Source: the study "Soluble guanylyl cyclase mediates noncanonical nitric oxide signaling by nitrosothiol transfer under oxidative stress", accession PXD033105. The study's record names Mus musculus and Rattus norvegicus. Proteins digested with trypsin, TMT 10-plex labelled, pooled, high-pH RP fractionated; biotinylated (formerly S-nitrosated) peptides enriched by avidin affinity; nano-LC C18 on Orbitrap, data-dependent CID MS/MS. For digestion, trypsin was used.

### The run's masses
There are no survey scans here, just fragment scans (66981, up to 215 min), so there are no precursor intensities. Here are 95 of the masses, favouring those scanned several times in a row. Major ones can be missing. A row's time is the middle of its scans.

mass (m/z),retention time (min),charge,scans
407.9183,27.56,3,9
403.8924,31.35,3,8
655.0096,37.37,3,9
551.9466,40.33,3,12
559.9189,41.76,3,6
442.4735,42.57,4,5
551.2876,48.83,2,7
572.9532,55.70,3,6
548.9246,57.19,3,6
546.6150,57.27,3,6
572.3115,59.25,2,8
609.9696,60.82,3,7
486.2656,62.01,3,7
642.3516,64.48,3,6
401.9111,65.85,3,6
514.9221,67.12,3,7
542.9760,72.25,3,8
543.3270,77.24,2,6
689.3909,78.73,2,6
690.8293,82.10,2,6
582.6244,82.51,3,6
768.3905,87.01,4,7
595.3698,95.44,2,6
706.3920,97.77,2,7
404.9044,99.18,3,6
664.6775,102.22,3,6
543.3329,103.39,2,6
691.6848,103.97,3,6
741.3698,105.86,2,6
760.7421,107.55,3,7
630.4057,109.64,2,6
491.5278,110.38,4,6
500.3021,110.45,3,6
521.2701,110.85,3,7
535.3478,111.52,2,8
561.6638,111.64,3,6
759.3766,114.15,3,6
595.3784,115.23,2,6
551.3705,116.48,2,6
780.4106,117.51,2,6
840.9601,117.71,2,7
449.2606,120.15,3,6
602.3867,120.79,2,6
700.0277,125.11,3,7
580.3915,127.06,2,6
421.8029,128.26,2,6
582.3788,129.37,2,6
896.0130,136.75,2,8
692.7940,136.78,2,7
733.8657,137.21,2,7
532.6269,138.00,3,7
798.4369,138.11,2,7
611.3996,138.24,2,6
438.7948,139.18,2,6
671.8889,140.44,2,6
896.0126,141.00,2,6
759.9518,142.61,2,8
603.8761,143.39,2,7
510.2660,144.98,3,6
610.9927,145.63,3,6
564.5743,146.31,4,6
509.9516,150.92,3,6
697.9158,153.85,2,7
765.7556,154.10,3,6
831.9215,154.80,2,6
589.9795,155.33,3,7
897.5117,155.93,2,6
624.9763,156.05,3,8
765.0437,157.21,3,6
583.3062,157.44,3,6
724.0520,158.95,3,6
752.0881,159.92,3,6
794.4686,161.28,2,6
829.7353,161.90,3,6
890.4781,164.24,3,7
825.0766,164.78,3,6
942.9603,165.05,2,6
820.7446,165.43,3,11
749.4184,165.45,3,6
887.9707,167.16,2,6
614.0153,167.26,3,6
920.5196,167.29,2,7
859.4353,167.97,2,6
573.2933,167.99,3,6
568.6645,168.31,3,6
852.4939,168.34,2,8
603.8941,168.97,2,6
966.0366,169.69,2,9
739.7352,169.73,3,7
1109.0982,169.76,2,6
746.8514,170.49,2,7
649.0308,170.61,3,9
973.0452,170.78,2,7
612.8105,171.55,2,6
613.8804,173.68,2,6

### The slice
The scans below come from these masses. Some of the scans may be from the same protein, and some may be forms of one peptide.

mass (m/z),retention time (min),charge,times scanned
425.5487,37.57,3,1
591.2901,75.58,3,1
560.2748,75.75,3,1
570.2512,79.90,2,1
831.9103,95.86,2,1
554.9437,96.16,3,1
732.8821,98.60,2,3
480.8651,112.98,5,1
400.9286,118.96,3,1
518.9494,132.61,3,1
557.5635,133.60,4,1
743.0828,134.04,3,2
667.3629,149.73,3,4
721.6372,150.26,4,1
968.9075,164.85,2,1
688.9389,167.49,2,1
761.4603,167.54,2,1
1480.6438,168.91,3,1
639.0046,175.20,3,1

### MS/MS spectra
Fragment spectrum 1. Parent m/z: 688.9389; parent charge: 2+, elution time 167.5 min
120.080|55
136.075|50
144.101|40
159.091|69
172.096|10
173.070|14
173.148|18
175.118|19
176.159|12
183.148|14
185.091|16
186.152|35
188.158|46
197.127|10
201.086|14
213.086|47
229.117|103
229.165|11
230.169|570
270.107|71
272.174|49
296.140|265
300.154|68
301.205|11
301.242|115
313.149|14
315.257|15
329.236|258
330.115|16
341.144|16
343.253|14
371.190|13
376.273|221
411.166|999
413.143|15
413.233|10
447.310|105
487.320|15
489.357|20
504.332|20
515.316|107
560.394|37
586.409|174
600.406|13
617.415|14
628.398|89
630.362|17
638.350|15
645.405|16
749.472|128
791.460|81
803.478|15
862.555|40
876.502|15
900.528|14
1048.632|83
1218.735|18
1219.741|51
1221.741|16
Peaks accounted for: 376.273: y1, 489.357: y2, 586.409: y3, 749.472: y4, 862.555: y5, 1048.632: y6, 329.236: b1, 515.316: b2, 628.398: b3, 791.460: b4, 301.242: a1, 487.320: a2, 600.406: a3, 136.075: immonium Y, 159.091: immonium W, 230.169: cleaved tag
Potential peptides:
1. [TMT6plex]-VWIYPIK[TMT6plex], 0.99
Source protein: Mitochondrial amidoxime reducing component 2 (Mtarc2, O88994, Rattus norvegicus)

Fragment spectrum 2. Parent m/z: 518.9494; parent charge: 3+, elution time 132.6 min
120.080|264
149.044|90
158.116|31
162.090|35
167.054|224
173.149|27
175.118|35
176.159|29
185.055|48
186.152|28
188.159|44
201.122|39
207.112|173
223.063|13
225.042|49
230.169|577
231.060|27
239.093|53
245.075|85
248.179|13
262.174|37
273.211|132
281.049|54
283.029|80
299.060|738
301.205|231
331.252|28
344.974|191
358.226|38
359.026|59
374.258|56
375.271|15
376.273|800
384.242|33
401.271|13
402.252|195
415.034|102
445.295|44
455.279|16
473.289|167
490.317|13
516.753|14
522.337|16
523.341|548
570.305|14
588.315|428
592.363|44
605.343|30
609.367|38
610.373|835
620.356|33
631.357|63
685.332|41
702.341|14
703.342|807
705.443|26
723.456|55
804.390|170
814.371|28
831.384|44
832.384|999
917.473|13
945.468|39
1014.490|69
Peaks accounted for: 376.273: y1, 523.341: y2, 262.174: y2(2+), 610.373: y3, 723.456: y4, 301.205: b1, 402.252: b2, 473.289: b3, 588.315: b4, 703.342: b5, 832.384: b6, 945.468: b7, 592.363: y3-H2O, 705.443: y4-H2O, 384.242: b2-H2O, 455.279: b3-H2O, 570.305: b4-H2O, 685.332: b5-H2O, 814.371: b6-H2O, 1014.490: b8-H2O, 273.211: a1, 374.258: a2, 445.295: a3, 804.390: a6, 917.473: a7, 201.122: int LS, 231.060: int DD, 245.075: int DE, 120.080: immonium F, 230.169: cleaved tag
Potential peptides:
1. [TMT6plex]-ATADDELSFK[TMT6plex], 0.99
Source protein: Growth factor receptor-bound protein 2 (Grb2, P62994, Rattus norvegicus)

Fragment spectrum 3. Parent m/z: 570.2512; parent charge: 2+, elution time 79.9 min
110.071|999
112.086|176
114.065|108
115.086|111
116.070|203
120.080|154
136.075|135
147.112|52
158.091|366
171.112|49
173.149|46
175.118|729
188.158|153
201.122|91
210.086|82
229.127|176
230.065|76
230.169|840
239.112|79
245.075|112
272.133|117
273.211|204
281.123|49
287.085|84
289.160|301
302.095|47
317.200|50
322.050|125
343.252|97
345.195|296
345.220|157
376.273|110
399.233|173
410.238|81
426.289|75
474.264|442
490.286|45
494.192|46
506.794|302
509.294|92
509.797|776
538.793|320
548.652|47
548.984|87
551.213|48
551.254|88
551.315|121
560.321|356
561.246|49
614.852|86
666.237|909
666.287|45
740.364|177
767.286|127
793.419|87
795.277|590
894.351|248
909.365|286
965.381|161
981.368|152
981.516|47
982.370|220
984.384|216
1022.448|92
Peaks accounted for: 175.118: y1, 345.220: y3, 474.264: y4, 345.195: b1, 494.192: b2, 551.213: b3, 666.237: b4, 795.277: b5, 894.351: b6, 965.381: b7, 158.091: y1-NH3, 229.127: y2-NH3, 317.200: a1, 767.286: a5, 561.246: p-H2O(2+), 302.095: int GDE, 322.050: int C[Methylthio]GD, 112.086: immonium R-NH3, 230.169: cleaved tag
Potential peptides:
1. [TMT6plex]-DC[Methylthio]GDEVAR, 0.99
Source protein: Mitochondrial amidoxime reducing component 2 (Mtarc2, O88994, Rattus norvegicus)

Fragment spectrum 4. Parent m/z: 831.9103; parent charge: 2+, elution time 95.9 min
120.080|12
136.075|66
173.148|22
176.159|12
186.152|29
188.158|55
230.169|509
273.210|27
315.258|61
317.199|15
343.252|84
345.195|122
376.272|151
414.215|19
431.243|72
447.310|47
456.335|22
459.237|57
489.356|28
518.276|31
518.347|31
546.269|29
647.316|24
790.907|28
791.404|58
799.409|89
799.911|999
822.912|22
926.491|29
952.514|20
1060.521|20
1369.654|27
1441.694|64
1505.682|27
Peaks accounted for: 376.272: y1, 447.310: y2, 518.347: y3, 345.195: b1, 459.237: b2, 546.269: b3, 647.316: b4, 317.199: a1, 431.243: a2, 518.276: a3, 799.911: p-CH4SO(2+), 822.912: p-H2O(2+), 136.075: immonium Y, 230.169: cleaved tag
Potential peptides:
1. [TMT6plex]-DNSTM[Oxidation]GYMAAK[TMT6plex], 0.70
2. [TMT6plex]-DNSTMGYM[Oxidation]AAK[TMT6plex], 0.30
Source protein: Heat shock protein HSP 90-alpha (Hsp90aa1, P82995, Rattus norvegicus)

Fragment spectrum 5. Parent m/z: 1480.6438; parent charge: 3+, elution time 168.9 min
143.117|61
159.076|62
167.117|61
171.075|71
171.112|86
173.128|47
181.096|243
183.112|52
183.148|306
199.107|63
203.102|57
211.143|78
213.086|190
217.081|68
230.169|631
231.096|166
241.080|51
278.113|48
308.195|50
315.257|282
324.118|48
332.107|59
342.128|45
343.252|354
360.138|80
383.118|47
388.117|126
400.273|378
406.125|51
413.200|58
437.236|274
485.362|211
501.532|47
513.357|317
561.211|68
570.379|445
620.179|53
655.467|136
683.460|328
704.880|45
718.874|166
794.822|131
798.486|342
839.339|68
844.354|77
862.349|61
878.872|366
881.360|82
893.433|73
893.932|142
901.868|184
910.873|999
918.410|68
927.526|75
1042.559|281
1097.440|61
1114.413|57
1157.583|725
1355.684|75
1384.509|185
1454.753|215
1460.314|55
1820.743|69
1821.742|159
Peaks accounted for: 881.360: y7, 1097.440: y9, 1384.509: y12, 862.349: y15(2+), 1820.743: y16, 910.873: y16(2+), 1821.742: y33(2+), 343.252: b1, 400.273: b2, 513.357: b3, 570.379: b4, 683.460: b5, 798.486: b6, 927.526: b7, 1042.559: b8, 1157.583: b9, 1355.684: b11, 1454.753: b12, 918.410: y8-CH4SO, 878.872: y16-CH4SO(2+), 901.868: y16-H2O(2+), 315.257: a1, 485.362: a3, 655.467: a5, 143.117: int GL-CO, 159.076: int SA, 171.112: int GL, 181.096: int PT-H2O, 183.148: int PL-CO, 199.107: int PT, 203.102: int TE-CO, 211.143: int PL, 213.086: int DP, 217.081: int DT, 231.096: int TE, 308.195: int PPL, 332.107: int DDT, 342.128: int TEE-H2O, 360.138: int TEE, 388.117: int EEM[Oxidation]-H2O, 406.125: int EEM[Oxidation], 413.200: int DPTV, 437.236: int PPLE, 230.169: cleaved tag
Potential peptides:
1. [TMT6plex]-LGLGIDEDDPTVDDTSAAVTEEM[Oxidation]PPLEGDDDTSRM[Oxidation]EEVD, 0.90
Source protein: Heat shock protein HSP 90-alpha (Hsp90aa1, P82995, Rattus norvegicus)

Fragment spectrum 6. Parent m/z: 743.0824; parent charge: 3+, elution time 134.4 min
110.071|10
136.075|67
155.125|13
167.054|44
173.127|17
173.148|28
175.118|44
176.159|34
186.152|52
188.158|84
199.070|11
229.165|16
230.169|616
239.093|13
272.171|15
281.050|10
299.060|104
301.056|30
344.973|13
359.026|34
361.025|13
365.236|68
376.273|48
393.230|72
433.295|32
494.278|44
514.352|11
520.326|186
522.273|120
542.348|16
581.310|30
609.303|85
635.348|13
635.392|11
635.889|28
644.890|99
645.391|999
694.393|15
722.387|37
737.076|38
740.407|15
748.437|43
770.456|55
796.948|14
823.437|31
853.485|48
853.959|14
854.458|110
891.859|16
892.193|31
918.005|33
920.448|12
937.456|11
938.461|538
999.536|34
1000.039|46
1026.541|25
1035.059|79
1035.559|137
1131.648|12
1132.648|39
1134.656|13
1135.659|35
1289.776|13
Peaks accounted for: 376.273: y1, 433.295: y2, 520.326: y3, 635.348: y4, 748.437: y5, 1289.776: y8, 645.391: y8(2+), 853.485: y12(2+), 918.005: y13(2+), 393.230: b1, 522.273: b2, 609.303: b3, 722.387: b4, 823.437: b5, 938.461: b6, 740.407: b9(2+), 796.948: b10(2+), 854.458: b11(2+), 694.393: y9-NH3(2+), 920.448: b6-H2O, 365.236: a1, 494.278: a2, 581.310: a3, 737.076: p-H2O(3+), 542.348: int PSK[TMT6plex], 770.456: int PSK[TMT6plex]LD, 136.075: immonium Y, 230.169: cleaved tag
Potential peptides:
1. [TMT6plex]-YESLTDPSK[TMT6plex]LDSGK[TMT6plex], 0.99
Source protein: Heat shock protein HSP 90-alpha (Hsp90aa1, P82995, Rattus norvegicus) (or a close relative)

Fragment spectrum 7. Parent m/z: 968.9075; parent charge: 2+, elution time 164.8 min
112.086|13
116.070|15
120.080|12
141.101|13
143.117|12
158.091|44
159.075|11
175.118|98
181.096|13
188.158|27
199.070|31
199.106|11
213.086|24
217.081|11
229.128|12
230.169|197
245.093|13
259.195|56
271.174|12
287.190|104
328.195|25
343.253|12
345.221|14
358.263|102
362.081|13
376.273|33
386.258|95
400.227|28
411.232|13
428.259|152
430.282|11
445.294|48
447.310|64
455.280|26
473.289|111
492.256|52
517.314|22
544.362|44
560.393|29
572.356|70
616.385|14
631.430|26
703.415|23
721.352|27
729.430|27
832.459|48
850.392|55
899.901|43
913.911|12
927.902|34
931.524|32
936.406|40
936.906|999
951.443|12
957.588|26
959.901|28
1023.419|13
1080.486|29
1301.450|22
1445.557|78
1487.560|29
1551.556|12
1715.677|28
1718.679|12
Peaks accounted for: 175.118: y1, 345.221: y3, 492.256: y4, 1551.556: y13, 287.190: b1, 386.258: b2, 473.289: b3, 572.356: b4, 721.352: b5, 850.392: b6, 951.443: b7, 1080.486: b8, 1445.557: b11, 158.091: y1-NH3, 271.174: y2-NH3, 328.195: y3-NH3, 428.259: y4-CH4SO, 1023.419: y9-CH4SO, 1301.450: y11-CH4SO, 1487.560: y13-CH4SO, 455.280: b3-H2O, 259.195: a1, 358.263: a2, 445.294: a3, 544.362: a4, 936.906: p-CH4SO(2+), 959.901: p-H2O(2+), 112.086: immonium R-NH3, 230.169: cleaved tag
Potential peptides:
1. [TMT6plex]-GVSVC[Methylthio]ETEC[Methylthio]TDM[Oxidation]GLR, 0.99
Source protein: Mitochondrial amidoxime reducing component 2 (Mtarc2, O88994, Rattus norvegicus)

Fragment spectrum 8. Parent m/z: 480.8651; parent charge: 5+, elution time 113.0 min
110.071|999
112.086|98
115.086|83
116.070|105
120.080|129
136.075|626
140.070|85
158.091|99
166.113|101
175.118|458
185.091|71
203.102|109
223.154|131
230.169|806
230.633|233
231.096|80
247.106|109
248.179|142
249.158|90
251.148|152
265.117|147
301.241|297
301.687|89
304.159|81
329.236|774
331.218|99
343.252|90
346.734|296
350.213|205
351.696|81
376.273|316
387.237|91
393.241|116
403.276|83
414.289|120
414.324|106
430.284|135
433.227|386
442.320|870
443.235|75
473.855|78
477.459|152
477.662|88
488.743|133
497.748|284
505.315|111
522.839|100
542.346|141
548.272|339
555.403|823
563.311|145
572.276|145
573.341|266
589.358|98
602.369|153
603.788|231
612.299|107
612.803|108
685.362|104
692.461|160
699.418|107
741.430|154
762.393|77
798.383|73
Peaks accounted for: 175.118: y1, 331.218: y2, 166.113: y2(2+), 230.633: y3(2+), 351.696: y5(2+), 433.227: y6(2+), 497.748: y7(2+), 548.272: y8(2+), 612.299: y9(2+), 589.358: b8(2+), 393.241: b8(3+), 158.091: y1-NH3, 443.235: y3-NH3, 572.276: y4-NH3, 685.362: y5-NH3, 488.743: y7-H2O(2+), 603.788: y9-NH3(2+), 522.839: b7-H2O(2+), 477.459: p-NH3(5+), 110.071: immonium H, 112.086: immonium R-NH3, 136.075: immonium Y, 230.169: cleaved tag, 477.662: p-NH3(5+) M+1, 612.803: y9(2+) M+1
Potential peptides:
1. VILHLK[TMT6plex]EDQTEYLEERR, 0.99
Source protein: Heat shock protein HSP 90-alpha (Hsp90aa1, P82995, Rattus norvegicus) (or a close relative)

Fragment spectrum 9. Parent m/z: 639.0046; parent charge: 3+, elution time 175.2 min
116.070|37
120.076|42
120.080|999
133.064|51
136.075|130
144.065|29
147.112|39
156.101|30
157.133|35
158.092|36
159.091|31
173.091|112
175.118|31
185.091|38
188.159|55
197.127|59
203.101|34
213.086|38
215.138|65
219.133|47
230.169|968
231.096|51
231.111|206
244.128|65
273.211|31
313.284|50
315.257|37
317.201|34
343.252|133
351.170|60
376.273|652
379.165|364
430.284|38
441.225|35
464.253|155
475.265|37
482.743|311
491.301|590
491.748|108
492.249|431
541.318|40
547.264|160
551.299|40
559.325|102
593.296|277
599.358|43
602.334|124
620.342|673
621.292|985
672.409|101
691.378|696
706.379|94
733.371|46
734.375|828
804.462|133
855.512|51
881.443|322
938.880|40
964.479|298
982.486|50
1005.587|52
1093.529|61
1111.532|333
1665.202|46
Peaks accounted for: 376.273: y1, 491.301: y2, 620.342: y3, 691.378: y4, 804.462: y5, 379.165: b1, 492.249: b2, 621.292: b3, 734.375: b4, 881.443: b5, 982.486: b6, 1111.532: b7, 602.334: y3-H2O, 964.479: b6-H2O, 1093.529: b7-H2O, 351.170: a1, 464.253: a2, 593.296: a3, 706.379: a4, 203.101: int TE-CO, 213.086: int TE-H2O, 231.096: int TE, 120.080: immonium F, 230.169: cleaved tag
Potential peptides:
1. [TMT6plex]-C[Methylthio]LELFTELAEDK[TMT6plex], 0.90
Source protein: Heat shock protein HSP 90-alpha (Hsp90aa1, P82995, Rattus norvegicus)

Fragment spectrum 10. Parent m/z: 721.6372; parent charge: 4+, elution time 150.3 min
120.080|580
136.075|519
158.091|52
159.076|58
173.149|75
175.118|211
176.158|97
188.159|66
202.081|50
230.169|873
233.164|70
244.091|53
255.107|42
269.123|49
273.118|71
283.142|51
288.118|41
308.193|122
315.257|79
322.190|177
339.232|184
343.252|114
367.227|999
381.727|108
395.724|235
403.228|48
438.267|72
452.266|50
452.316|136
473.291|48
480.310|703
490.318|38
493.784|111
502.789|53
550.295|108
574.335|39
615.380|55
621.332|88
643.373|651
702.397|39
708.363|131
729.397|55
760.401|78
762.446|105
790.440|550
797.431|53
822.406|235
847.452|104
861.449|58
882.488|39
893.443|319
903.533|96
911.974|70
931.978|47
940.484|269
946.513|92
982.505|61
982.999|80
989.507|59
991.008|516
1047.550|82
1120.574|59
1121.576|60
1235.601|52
Peaks accounted for: 175.118: y1, 403.228: y3, 550.295: y4, 621.332: y5, 708.363: y6, 822.406: y7, 893.443: y8, 1120.574: y10, 1235.601: y11, 847.452: y13(2+), 911.974: y14(2+), 940.484: y15(2+), 991.008: y16(2+), 1047.550: y17(2+), 367.227: b1, 480.310: b2, 643.373: b3, 322.190: b3(2+), 790.440: b4, 395.724: b4(2+), 903.533: b5, 452.266: b5(2+), 502.789: b6(2+), 882.488: b11(2+), 946.513: b12(2+), 158.091: y1-NH3, 931.978: y15-NH3(2+), 493.784: b6-H2O(2+), 339.232: a1, 452.316: a2, 615.380: a3, 762.446: a4, 159.076: int TG, 202.081: int NS, 244.091: int DQ, 255.107: int ANS-H2O, 273.118: int ANS, 288.118: int TGE, 473.291: int K[TMT6plex]D, 574.335: int TK[TMT6plex]D, 702.397: int TK[TMT6plex]DQ, 120.080: immonium F, 136.075: immonium Y, 230.169: cleaved tag, 1121.576: y10 M+1
Potential peptides:
1. [TMT6plex]-HIYFITGETK[TMT6plex]DQVANSAFVER, 0.99
Source protein: Heat shock protein HSP 90-alpha (Hsp90aa1, P82995, Rattus norvegicus)

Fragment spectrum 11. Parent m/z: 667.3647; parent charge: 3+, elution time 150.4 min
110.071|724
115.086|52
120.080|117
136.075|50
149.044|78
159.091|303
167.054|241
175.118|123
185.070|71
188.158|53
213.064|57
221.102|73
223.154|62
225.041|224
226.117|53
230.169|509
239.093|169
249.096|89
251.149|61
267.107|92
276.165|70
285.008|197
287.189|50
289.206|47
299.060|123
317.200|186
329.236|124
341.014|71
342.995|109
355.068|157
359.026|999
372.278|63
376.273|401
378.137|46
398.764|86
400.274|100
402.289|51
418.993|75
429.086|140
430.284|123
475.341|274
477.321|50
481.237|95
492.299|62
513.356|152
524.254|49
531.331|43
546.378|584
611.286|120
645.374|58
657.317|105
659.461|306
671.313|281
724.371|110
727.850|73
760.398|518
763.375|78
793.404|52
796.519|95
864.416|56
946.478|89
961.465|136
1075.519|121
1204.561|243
Peaks accounted for: 376.273: y1, 475.341: y2, 546.378: y3, 659.461: y4, 796.519: y5, 398.764: y5(2+), 317.200: b1, 430.284: b2, 531.331: b3, 645.374: b4, 760.398: b5, 946.478: b6, 1075.519: b7, 1204.561: b8, 671.313: b9(2+), 727.850: b10(2+), 763.375: b11(2+), 289.206: a1, 402.289: a2, 223.154: int HL-CO, 249.096: int EH-H2O, 251.149: int HL, 267.107: int EH, 110.071: immonium H, 159.091: immonium W, 230.169: cleaved tag
Potential peptides:
1. [TMT6plex]-SLTNDWEEHLAVK[TMT6plex], 0.99
Source protein: Heat shock protein HSP 90-alpha (Hsp90aa1, P82995, Rattus norvegicus)

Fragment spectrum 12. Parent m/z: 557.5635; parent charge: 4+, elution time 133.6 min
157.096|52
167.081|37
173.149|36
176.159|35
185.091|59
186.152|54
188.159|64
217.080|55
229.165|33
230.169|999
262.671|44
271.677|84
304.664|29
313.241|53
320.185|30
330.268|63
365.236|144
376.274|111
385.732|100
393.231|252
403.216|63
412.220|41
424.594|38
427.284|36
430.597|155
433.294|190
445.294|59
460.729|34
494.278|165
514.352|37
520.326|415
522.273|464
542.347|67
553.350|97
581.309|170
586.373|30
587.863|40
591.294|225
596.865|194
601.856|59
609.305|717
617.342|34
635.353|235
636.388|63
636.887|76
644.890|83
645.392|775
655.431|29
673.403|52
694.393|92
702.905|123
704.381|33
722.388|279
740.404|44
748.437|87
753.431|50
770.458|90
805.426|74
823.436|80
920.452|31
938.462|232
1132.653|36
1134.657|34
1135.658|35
Same neutral mass as scan 6, at another charge. The peaks in common include that scan's b6, b9(2+), y1, y2, y3, y4, y5 and y8(2+).
Peaks accounted for: 376.274: y1, 433.294: y2, 520.326: y3, 635.353: y4, 748.437: y5, 553.350: y6(2+), 596.865: y7(2+), 645.392: y8(2+), 430.597: y8(3+), 702.905: y9(2+), 753.431: y10(2+), 393.231: b1, 522.273: b2, 609.305: b3, 722.388: b4, 823.436: b5, 938.462: b6, 740.404: b9(2+), 617.342: y4-H2O, 587.863: y7-H2O(2+), 636.388: y8-H2O(2+), 694.393: y9-NH3(2+), 591.294: b3-H2O, 704.381: b4-H2O, 805.426: b5-H2O, 920.452: b6-H2O, 365.236: a1, 494.278: a2, 581.309: a3, 157.096: int PS-CO, 167.081: int PS-H2O, 185.091: int PS, 217.080: int ES, 427.284: int SK[TMT6plex]-H2O, 445.294: int SK[TMT6plex], 542.347: int PSK[TMT6plex], 586.373: int K[TMT6plex]LD, 655.431: int PSK[TMT6plex]L, 673.403: int SK[TMT6plex]LD, 770.458: int PSK[TMT6plex]LD, 230.169: cleaved tag, 636.887: y8-H2O(2+) M+1
Potential peptides:
1. [TMT6plex]-YESLTDPSK[TMT6plex]LDSGK[TMT6plex], 0.99
Source protein: Heat shock protein HSP 90-alpha (Hsp90aa1, P82995, Rattus norvegicus) (or a close relative)

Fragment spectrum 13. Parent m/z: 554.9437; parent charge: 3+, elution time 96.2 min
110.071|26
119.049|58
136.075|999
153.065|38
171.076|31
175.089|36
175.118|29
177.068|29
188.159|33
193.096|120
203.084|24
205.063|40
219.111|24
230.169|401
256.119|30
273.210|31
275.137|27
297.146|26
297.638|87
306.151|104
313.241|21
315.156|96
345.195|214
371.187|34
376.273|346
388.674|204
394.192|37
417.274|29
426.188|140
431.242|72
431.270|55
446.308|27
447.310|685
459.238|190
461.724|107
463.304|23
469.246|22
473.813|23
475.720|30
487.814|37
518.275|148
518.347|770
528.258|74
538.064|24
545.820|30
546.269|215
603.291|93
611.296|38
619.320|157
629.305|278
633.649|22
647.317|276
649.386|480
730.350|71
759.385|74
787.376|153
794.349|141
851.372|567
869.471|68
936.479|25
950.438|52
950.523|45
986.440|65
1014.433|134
Peaks accounted for: 376.273: y1, 447.310: y2, 518.347: y3, 649.386: y4, 869.471: y6, 345.195: b1, 459.238: b2, 546.269: b3, 647.317: b4, 794.349: b5, 851.372: b6, 1014.433: b7, 528.258: b3-H2O, 629.305: b4-H2O, 730.350: b5-CH4SO, 787.376: b6-CH4SO, 950.438: b7-CH4SO, 431.242: a2, 518.275: a3, 619.320: a4, 986.440: a7, 175.089: int MA-CO, 177.068: int M[Oxidation]G-CO, 203.084: int MA, 205.063: int M[Oxidation]G, 136.075: immonium Y, 230.169: cleaved tag
Potential peptides:
1. [TMT6plex]-DNSTM[Oxidation]GYMAAK[TMT6plex], 0.99
Source protein: Heat shock protein HSP 90-alpha (Hsp90aa1, P82995, Rattus norvegicus)

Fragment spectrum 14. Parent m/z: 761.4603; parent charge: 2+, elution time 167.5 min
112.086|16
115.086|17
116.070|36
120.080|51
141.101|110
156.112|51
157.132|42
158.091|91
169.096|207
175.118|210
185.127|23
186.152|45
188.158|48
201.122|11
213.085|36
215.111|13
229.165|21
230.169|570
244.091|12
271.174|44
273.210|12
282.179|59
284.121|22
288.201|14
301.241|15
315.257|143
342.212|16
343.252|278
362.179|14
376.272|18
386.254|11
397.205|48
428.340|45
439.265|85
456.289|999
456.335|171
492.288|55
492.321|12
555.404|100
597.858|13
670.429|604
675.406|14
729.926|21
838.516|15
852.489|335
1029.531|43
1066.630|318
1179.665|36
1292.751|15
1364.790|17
Peaks accounted for: 175.118: y1, 288.201: y2, 456.289: y4, 852.489: y8, 1179.665: y11, 343.252: b1, 456.335: b2, 555.404: b3, 670.429: b4, 838.516: b6, 1066.630: b8, 158.091: y1-NH3, 271.174: y2-NH3, 342.212: y3-NH3, 439.265: y4-NH3, 315.257: a1, 428.340: a2, 141.101: int PA-CO, 157.132: int AL-CO, 169.096: int PA, 185.127: int AL, 213.085: int DP, 282.179: int PAL, 284.121: int DPA, 397.205: int DPAL, 112.086: immonium R-NH3, 230.169: cleaved tag
Potential peptides:
1. [TMT6plex]-LIVDPALDPALR, 0.99
Source protein: [histone H3]-lysine(4) N-methyltransferase (Setd1a, A0A0G2K6T6, Rattus norvegicus)

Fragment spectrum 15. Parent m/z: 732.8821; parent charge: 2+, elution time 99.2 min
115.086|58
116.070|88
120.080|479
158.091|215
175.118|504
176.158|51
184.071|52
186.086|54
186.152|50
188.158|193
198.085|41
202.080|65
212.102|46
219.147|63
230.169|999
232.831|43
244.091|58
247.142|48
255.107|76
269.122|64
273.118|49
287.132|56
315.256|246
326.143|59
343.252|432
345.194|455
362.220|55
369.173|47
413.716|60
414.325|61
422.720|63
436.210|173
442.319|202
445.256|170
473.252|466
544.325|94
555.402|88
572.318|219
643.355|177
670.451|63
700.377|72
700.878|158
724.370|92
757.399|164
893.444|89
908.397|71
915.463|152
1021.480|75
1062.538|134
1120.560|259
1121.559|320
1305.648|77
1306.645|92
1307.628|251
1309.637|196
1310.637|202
Against scan 10, the neutral mass is about 1418.77 Da lighter. The peaks in common include scan 10's y1, y8 and y10.
Peaks accounted for: 175.118: y1, 893.444: y8, 1120.560: y10, 345.194: b1, 473.252: b2, 572.318: b3, 643.355: b4, 757.399: b5, 915.463: b7, 1062.538: b8, 158.091: y1-NH3, 287.132: y2-NH3, 445.256: a2, 544.325: a3, 724.370: p-NH3(2+), 184.071: int NS-H2O, 186.086: int AN, 202.080: int NS, 219.147: int FV-CO, 247.142: int FV, 255.107: int ANS-H2O, 273.118: int ANS, 120.080: immonium F, 230.169: cleaved tag, 1121.559: y10 M+1
Potential peptides:
1. [TMT6plex]-DQVANSAFVER, 0.99
Source protein: Heat shock protein HSP 90-alpha (Hsp90aa1, P82995, Rattus norvegicus)

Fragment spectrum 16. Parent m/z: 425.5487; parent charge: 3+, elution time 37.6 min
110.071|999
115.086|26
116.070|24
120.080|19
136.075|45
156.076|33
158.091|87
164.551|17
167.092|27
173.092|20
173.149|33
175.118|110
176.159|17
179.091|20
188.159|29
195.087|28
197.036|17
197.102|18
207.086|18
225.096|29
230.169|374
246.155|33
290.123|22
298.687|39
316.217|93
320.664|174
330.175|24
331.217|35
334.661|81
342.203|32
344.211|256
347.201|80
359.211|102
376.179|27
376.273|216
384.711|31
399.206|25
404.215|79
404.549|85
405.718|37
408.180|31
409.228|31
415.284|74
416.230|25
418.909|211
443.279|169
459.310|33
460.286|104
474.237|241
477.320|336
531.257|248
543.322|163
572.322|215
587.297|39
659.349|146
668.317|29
Peaks accounted for: 175.118: y1, 246.155: y2, 347.201: y3, 460.286: y4, 359.211: b1, 474.237: b2, 531.257: b3, 668.317: b4, 334.661: b4(2+), 408.180: b5(2+), 158.091: y1-NH3, 330.175: y3-NH3, 543.322: y5-CH4SO, 331.217: a1, 404.215: p-CH4SO(3+), 110.071: immonium H, 230.169: cleaved tag, 404.549: p-CH4SO(3+) M+1
Potential peptides:
1. [TMT6plex]-EDGHM[Oxidation]ITAR, 0.99
Source protein: Mitochondrial amidoxime reducing component 2 (Mtarc2, O88994, Rattus norvegicus)

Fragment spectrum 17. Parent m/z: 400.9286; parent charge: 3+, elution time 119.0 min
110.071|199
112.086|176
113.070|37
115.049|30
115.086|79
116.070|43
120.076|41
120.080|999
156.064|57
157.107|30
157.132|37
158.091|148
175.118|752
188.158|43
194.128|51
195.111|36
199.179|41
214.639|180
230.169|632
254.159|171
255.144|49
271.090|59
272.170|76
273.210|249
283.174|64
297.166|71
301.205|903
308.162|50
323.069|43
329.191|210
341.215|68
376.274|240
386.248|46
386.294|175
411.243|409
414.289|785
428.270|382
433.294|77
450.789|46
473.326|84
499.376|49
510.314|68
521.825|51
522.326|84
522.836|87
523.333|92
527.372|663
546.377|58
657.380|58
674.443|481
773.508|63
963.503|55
Peaks accounted for: 175.118: y1, 428.270: y3, 214.639: y3(2+), 450.789: y7(2+), 301.205: b1, 414.289: b2, 527.372: b3, 674.443: b4, 773.508: b5, 157.107: y1-H2O, 158.091: y1-NH3, 411.243: y3-NH3, 510.314: y4-NH3, 657.380: y5-NH3, 329.191: y5-NH3(2+), 273.210: a1, 386.294: a2, 499.376: a3, 254.159: int PR, 112.086: immonium R-NH3, 120.080: immonium F, 230.169: cleaved tag
Potential peptides:
1. [TMT6plex]-ALLFVPRR, 0.99
Source protein: Heat shock protein HSP 90-alpha (Hsp90aa1, P82995, Rattus norvegicus)

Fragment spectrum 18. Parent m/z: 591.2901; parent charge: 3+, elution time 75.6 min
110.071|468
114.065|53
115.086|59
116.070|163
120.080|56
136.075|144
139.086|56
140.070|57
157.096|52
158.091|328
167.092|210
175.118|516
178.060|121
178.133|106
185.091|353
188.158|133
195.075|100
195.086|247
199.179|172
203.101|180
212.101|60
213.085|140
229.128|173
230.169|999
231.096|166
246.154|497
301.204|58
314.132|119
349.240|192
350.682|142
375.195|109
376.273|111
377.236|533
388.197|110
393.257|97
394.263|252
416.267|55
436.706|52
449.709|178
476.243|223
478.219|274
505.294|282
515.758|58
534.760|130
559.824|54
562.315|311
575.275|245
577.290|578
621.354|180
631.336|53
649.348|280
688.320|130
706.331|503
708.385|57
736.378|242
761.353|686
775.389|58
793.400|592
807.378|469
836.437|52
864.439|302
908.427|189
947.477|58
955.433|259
Peaks accounted for: 175.118: y1, 246.154: y2, 375.195: y3, 476.243: y4, 577.290: y5, 706.331: y6, 807.378: y7, 908.427: y8, 377.236: b1, 505.294: b2, 562.315: b3, 649.348: b4, 736.378: b5, 793.400: b6, 864.439: b7, 158.091: y1-NH3, 229.128: y2-NH3, 688.320: y6-H2O, 631.336: b4-H2O, 775.389: b6-H2O, 947.477: b8-H2O, 349.240: a1, 621.354: a4, 708.385: a5, 836.437: a7, 185.091: int TT-H2O, 203.101: int TT, 213.085: int TE-H2O, 231.096: int TE, 120.080: immonium F, 230.169: cleaved tag
Potential peptides:
1. [TMT6plex]-FQGSSGATTETTEAR, 0.99
Source protein: [histone H3]-lysine(4) N-methyltransferase (Setd1a, A0A0G2K6T6, Rattus norvegicus)

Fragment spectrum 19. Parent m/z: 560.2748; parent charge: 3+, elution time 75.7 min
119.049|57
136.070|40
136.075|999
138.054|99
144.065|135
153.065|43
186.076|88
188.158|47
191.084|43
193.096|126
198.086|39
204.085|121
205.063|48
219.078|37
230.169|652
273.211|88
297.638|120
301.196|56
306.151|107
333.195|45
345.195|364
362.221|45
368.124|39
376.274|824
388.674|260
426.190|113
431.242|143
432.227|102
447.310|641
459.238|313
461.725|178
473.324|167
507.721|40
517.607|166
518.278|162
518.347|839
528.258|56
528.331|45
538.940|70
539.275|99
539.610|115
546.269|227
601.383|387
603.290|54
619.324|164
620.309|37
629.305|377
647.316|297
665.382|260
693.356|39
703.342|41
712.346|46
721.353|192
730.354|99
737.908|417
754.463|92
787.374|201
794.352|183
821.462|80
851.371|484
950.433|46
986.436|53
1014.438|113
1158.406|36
Compared with scan 13, the neutral mass is about 15.99 Da heavier. Shared peaks include that scan's b3, b4, b5, b6, b7, y1, y2 and y3. Shifted by that mass: scan 13's y4 to 665.382.
Peaks accounted for: 376.274: y1, 447.310: y2, 518.347: y3, 665.382: y4, 333.195: y4(2+), 345.195: b1, 459.238: b2, 546.269: b3, 647.316: b4, 794.352: b5, 851.371: b6, 1014.438: b7, 601.383: y4-CH4SO, 301.196: y4-CH4SO(2+), 821.462: y6-CH4SO, 528.258: b3-H2O, 629.305: b4-H2O, 730.354: b5-CH4SO, 787.374: b6-CH4SO, 950.433: b7-CH4SO, 431.242: a2, 518.278: a3, 619.324: a4, 986.436: a7, 538.940: p-CH4SO(3+), 191.084: int M[Oxidation]A-CO, 205.063: int M[Oxidation]G, 219.078: int M[Oxidation]A, 368.124: int M[Oxidation]GY, 136.075: immonium Y, 230.169: cleaved tag, 539.275: p-CH4SO(3+) M+1, 539.610: p-CH4SO(3+) M+2
Potential peptides:
1. [TMT6plex]-DNSTM[Oxidation]GYM[Oxidation]AAK[TMT6plex], 0.99
Source protein: Heat shock protein HSP 90-alpha (Hsp90aa1, P82995, Rattus norvegicus)

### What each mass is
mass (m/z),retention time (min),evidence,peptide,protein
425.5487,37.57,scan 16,[TMT6plex]-EDGHM[Oxidation]ITAR,Mtarc2
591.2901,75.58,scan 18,[TMT6plex]-FQGSSGATTETTEAR,Setd1a
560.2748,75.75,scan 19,[TMT6plex]-DNSTM[Oxidation]GYM[Oxidation]AAK[TMT6plex],Hsp90aa1
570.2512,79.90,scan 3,[TMT6plex]-DC[Methylthio]GDEVAR,Mtarc2
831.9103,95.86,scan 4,[TMT6plex]-DNSTM[Oxidation]GYMAAK[TMT6plex] (site uncertain),Hsp90aa1
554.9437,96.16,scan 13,[TMT6plex]-DNSTM[Oxidation]GYMAAK[TMT6plex],Hsp90aa1
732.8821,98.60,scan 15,[TMT6plex]-DQVANSAFVER,Hsp90aa1
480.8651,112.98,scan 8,VILHLK[TMT6plex]EDQTEYLEERR,Hsp90aa1 (or a close relative)
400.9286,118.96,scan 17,[TMT6plex]-ALLFVPRR,Hsp90aa1
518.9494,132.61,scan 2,[TMT6plex]-ATADDELSFK[TMT6plex],Grb2
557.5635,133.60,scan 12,[TMT6plex]-YESLTDPSK[TMT6plex]LDSGK[TMT6plex],Hsp90aa1 (or a close relative)
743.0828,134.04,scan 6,[TMT6plex]-YESLTDPSK[TMT6plex]LDSGK[TMT6plex],Hsp90aa1 (or a close relative)
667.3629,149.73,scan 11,[TMT6plex]-SLTNDWEEHLAVK[TMT6plex],Hsp90aa1
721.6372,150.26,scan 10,[TMT6plex]-HIYFITGETK[TMT6plex]DQVANSAFVER,Hsp90aa1
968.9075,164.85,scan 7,[TMT6plex]-GVSVC[Methylthio]ETEC[Methylthio]TDM[Oxidation]GLR,Mtarc2
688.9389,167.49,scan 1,[TMT6plex]-VWIYPIK[TMT6plex],Mtarc2
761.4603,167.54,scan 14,[TMT6plex]-LIVDPALDPALR,Setd1a
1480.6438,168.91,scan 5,[TMT6plex]-LGLGIDEDDPTVDDTSAAVTEEM[Oxidation]PPLEGDDDTSRM[Oxidation]EEVD,Hsp90aa1
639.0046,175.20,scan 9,[TMT6plex]-C[Methylthio]LELFTELAEDK[TMT6plex],Hsp90aa1

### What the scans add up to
- Scans 1, 3, 7 and 16: 4 peptides of Mitochondrial amidoxime reducing component 2 (Mtarc2, O88994, Rattus norvegicus). These scans cover residues 60-66, 70-84, 98-106 and 159-166 of its 338 residues.
- Scans 4, 5, 6, 8, 9, 10, 11, 12, 13, 15, 17 and 19: 9 peptides of Heat shock protein HSP 90-alpha (Hsp90aa1, P82995, Rattus norvegicus). These scans cover residues 61-74, 186-202, 316-328, 340-347, 421-432, 491-511, 622-632 and 695-733 of its 733 residues. 2 of the peptides could also come from a close relative.
- Scans 14 and 18: 2 peptides of [histone H3]-lysine(4) N-methyltransferase (Setd1a, A0A0G2K6T6, Rattus norvegicus). These scans cover residues 22-33 and 204-218 of its 1717 residues.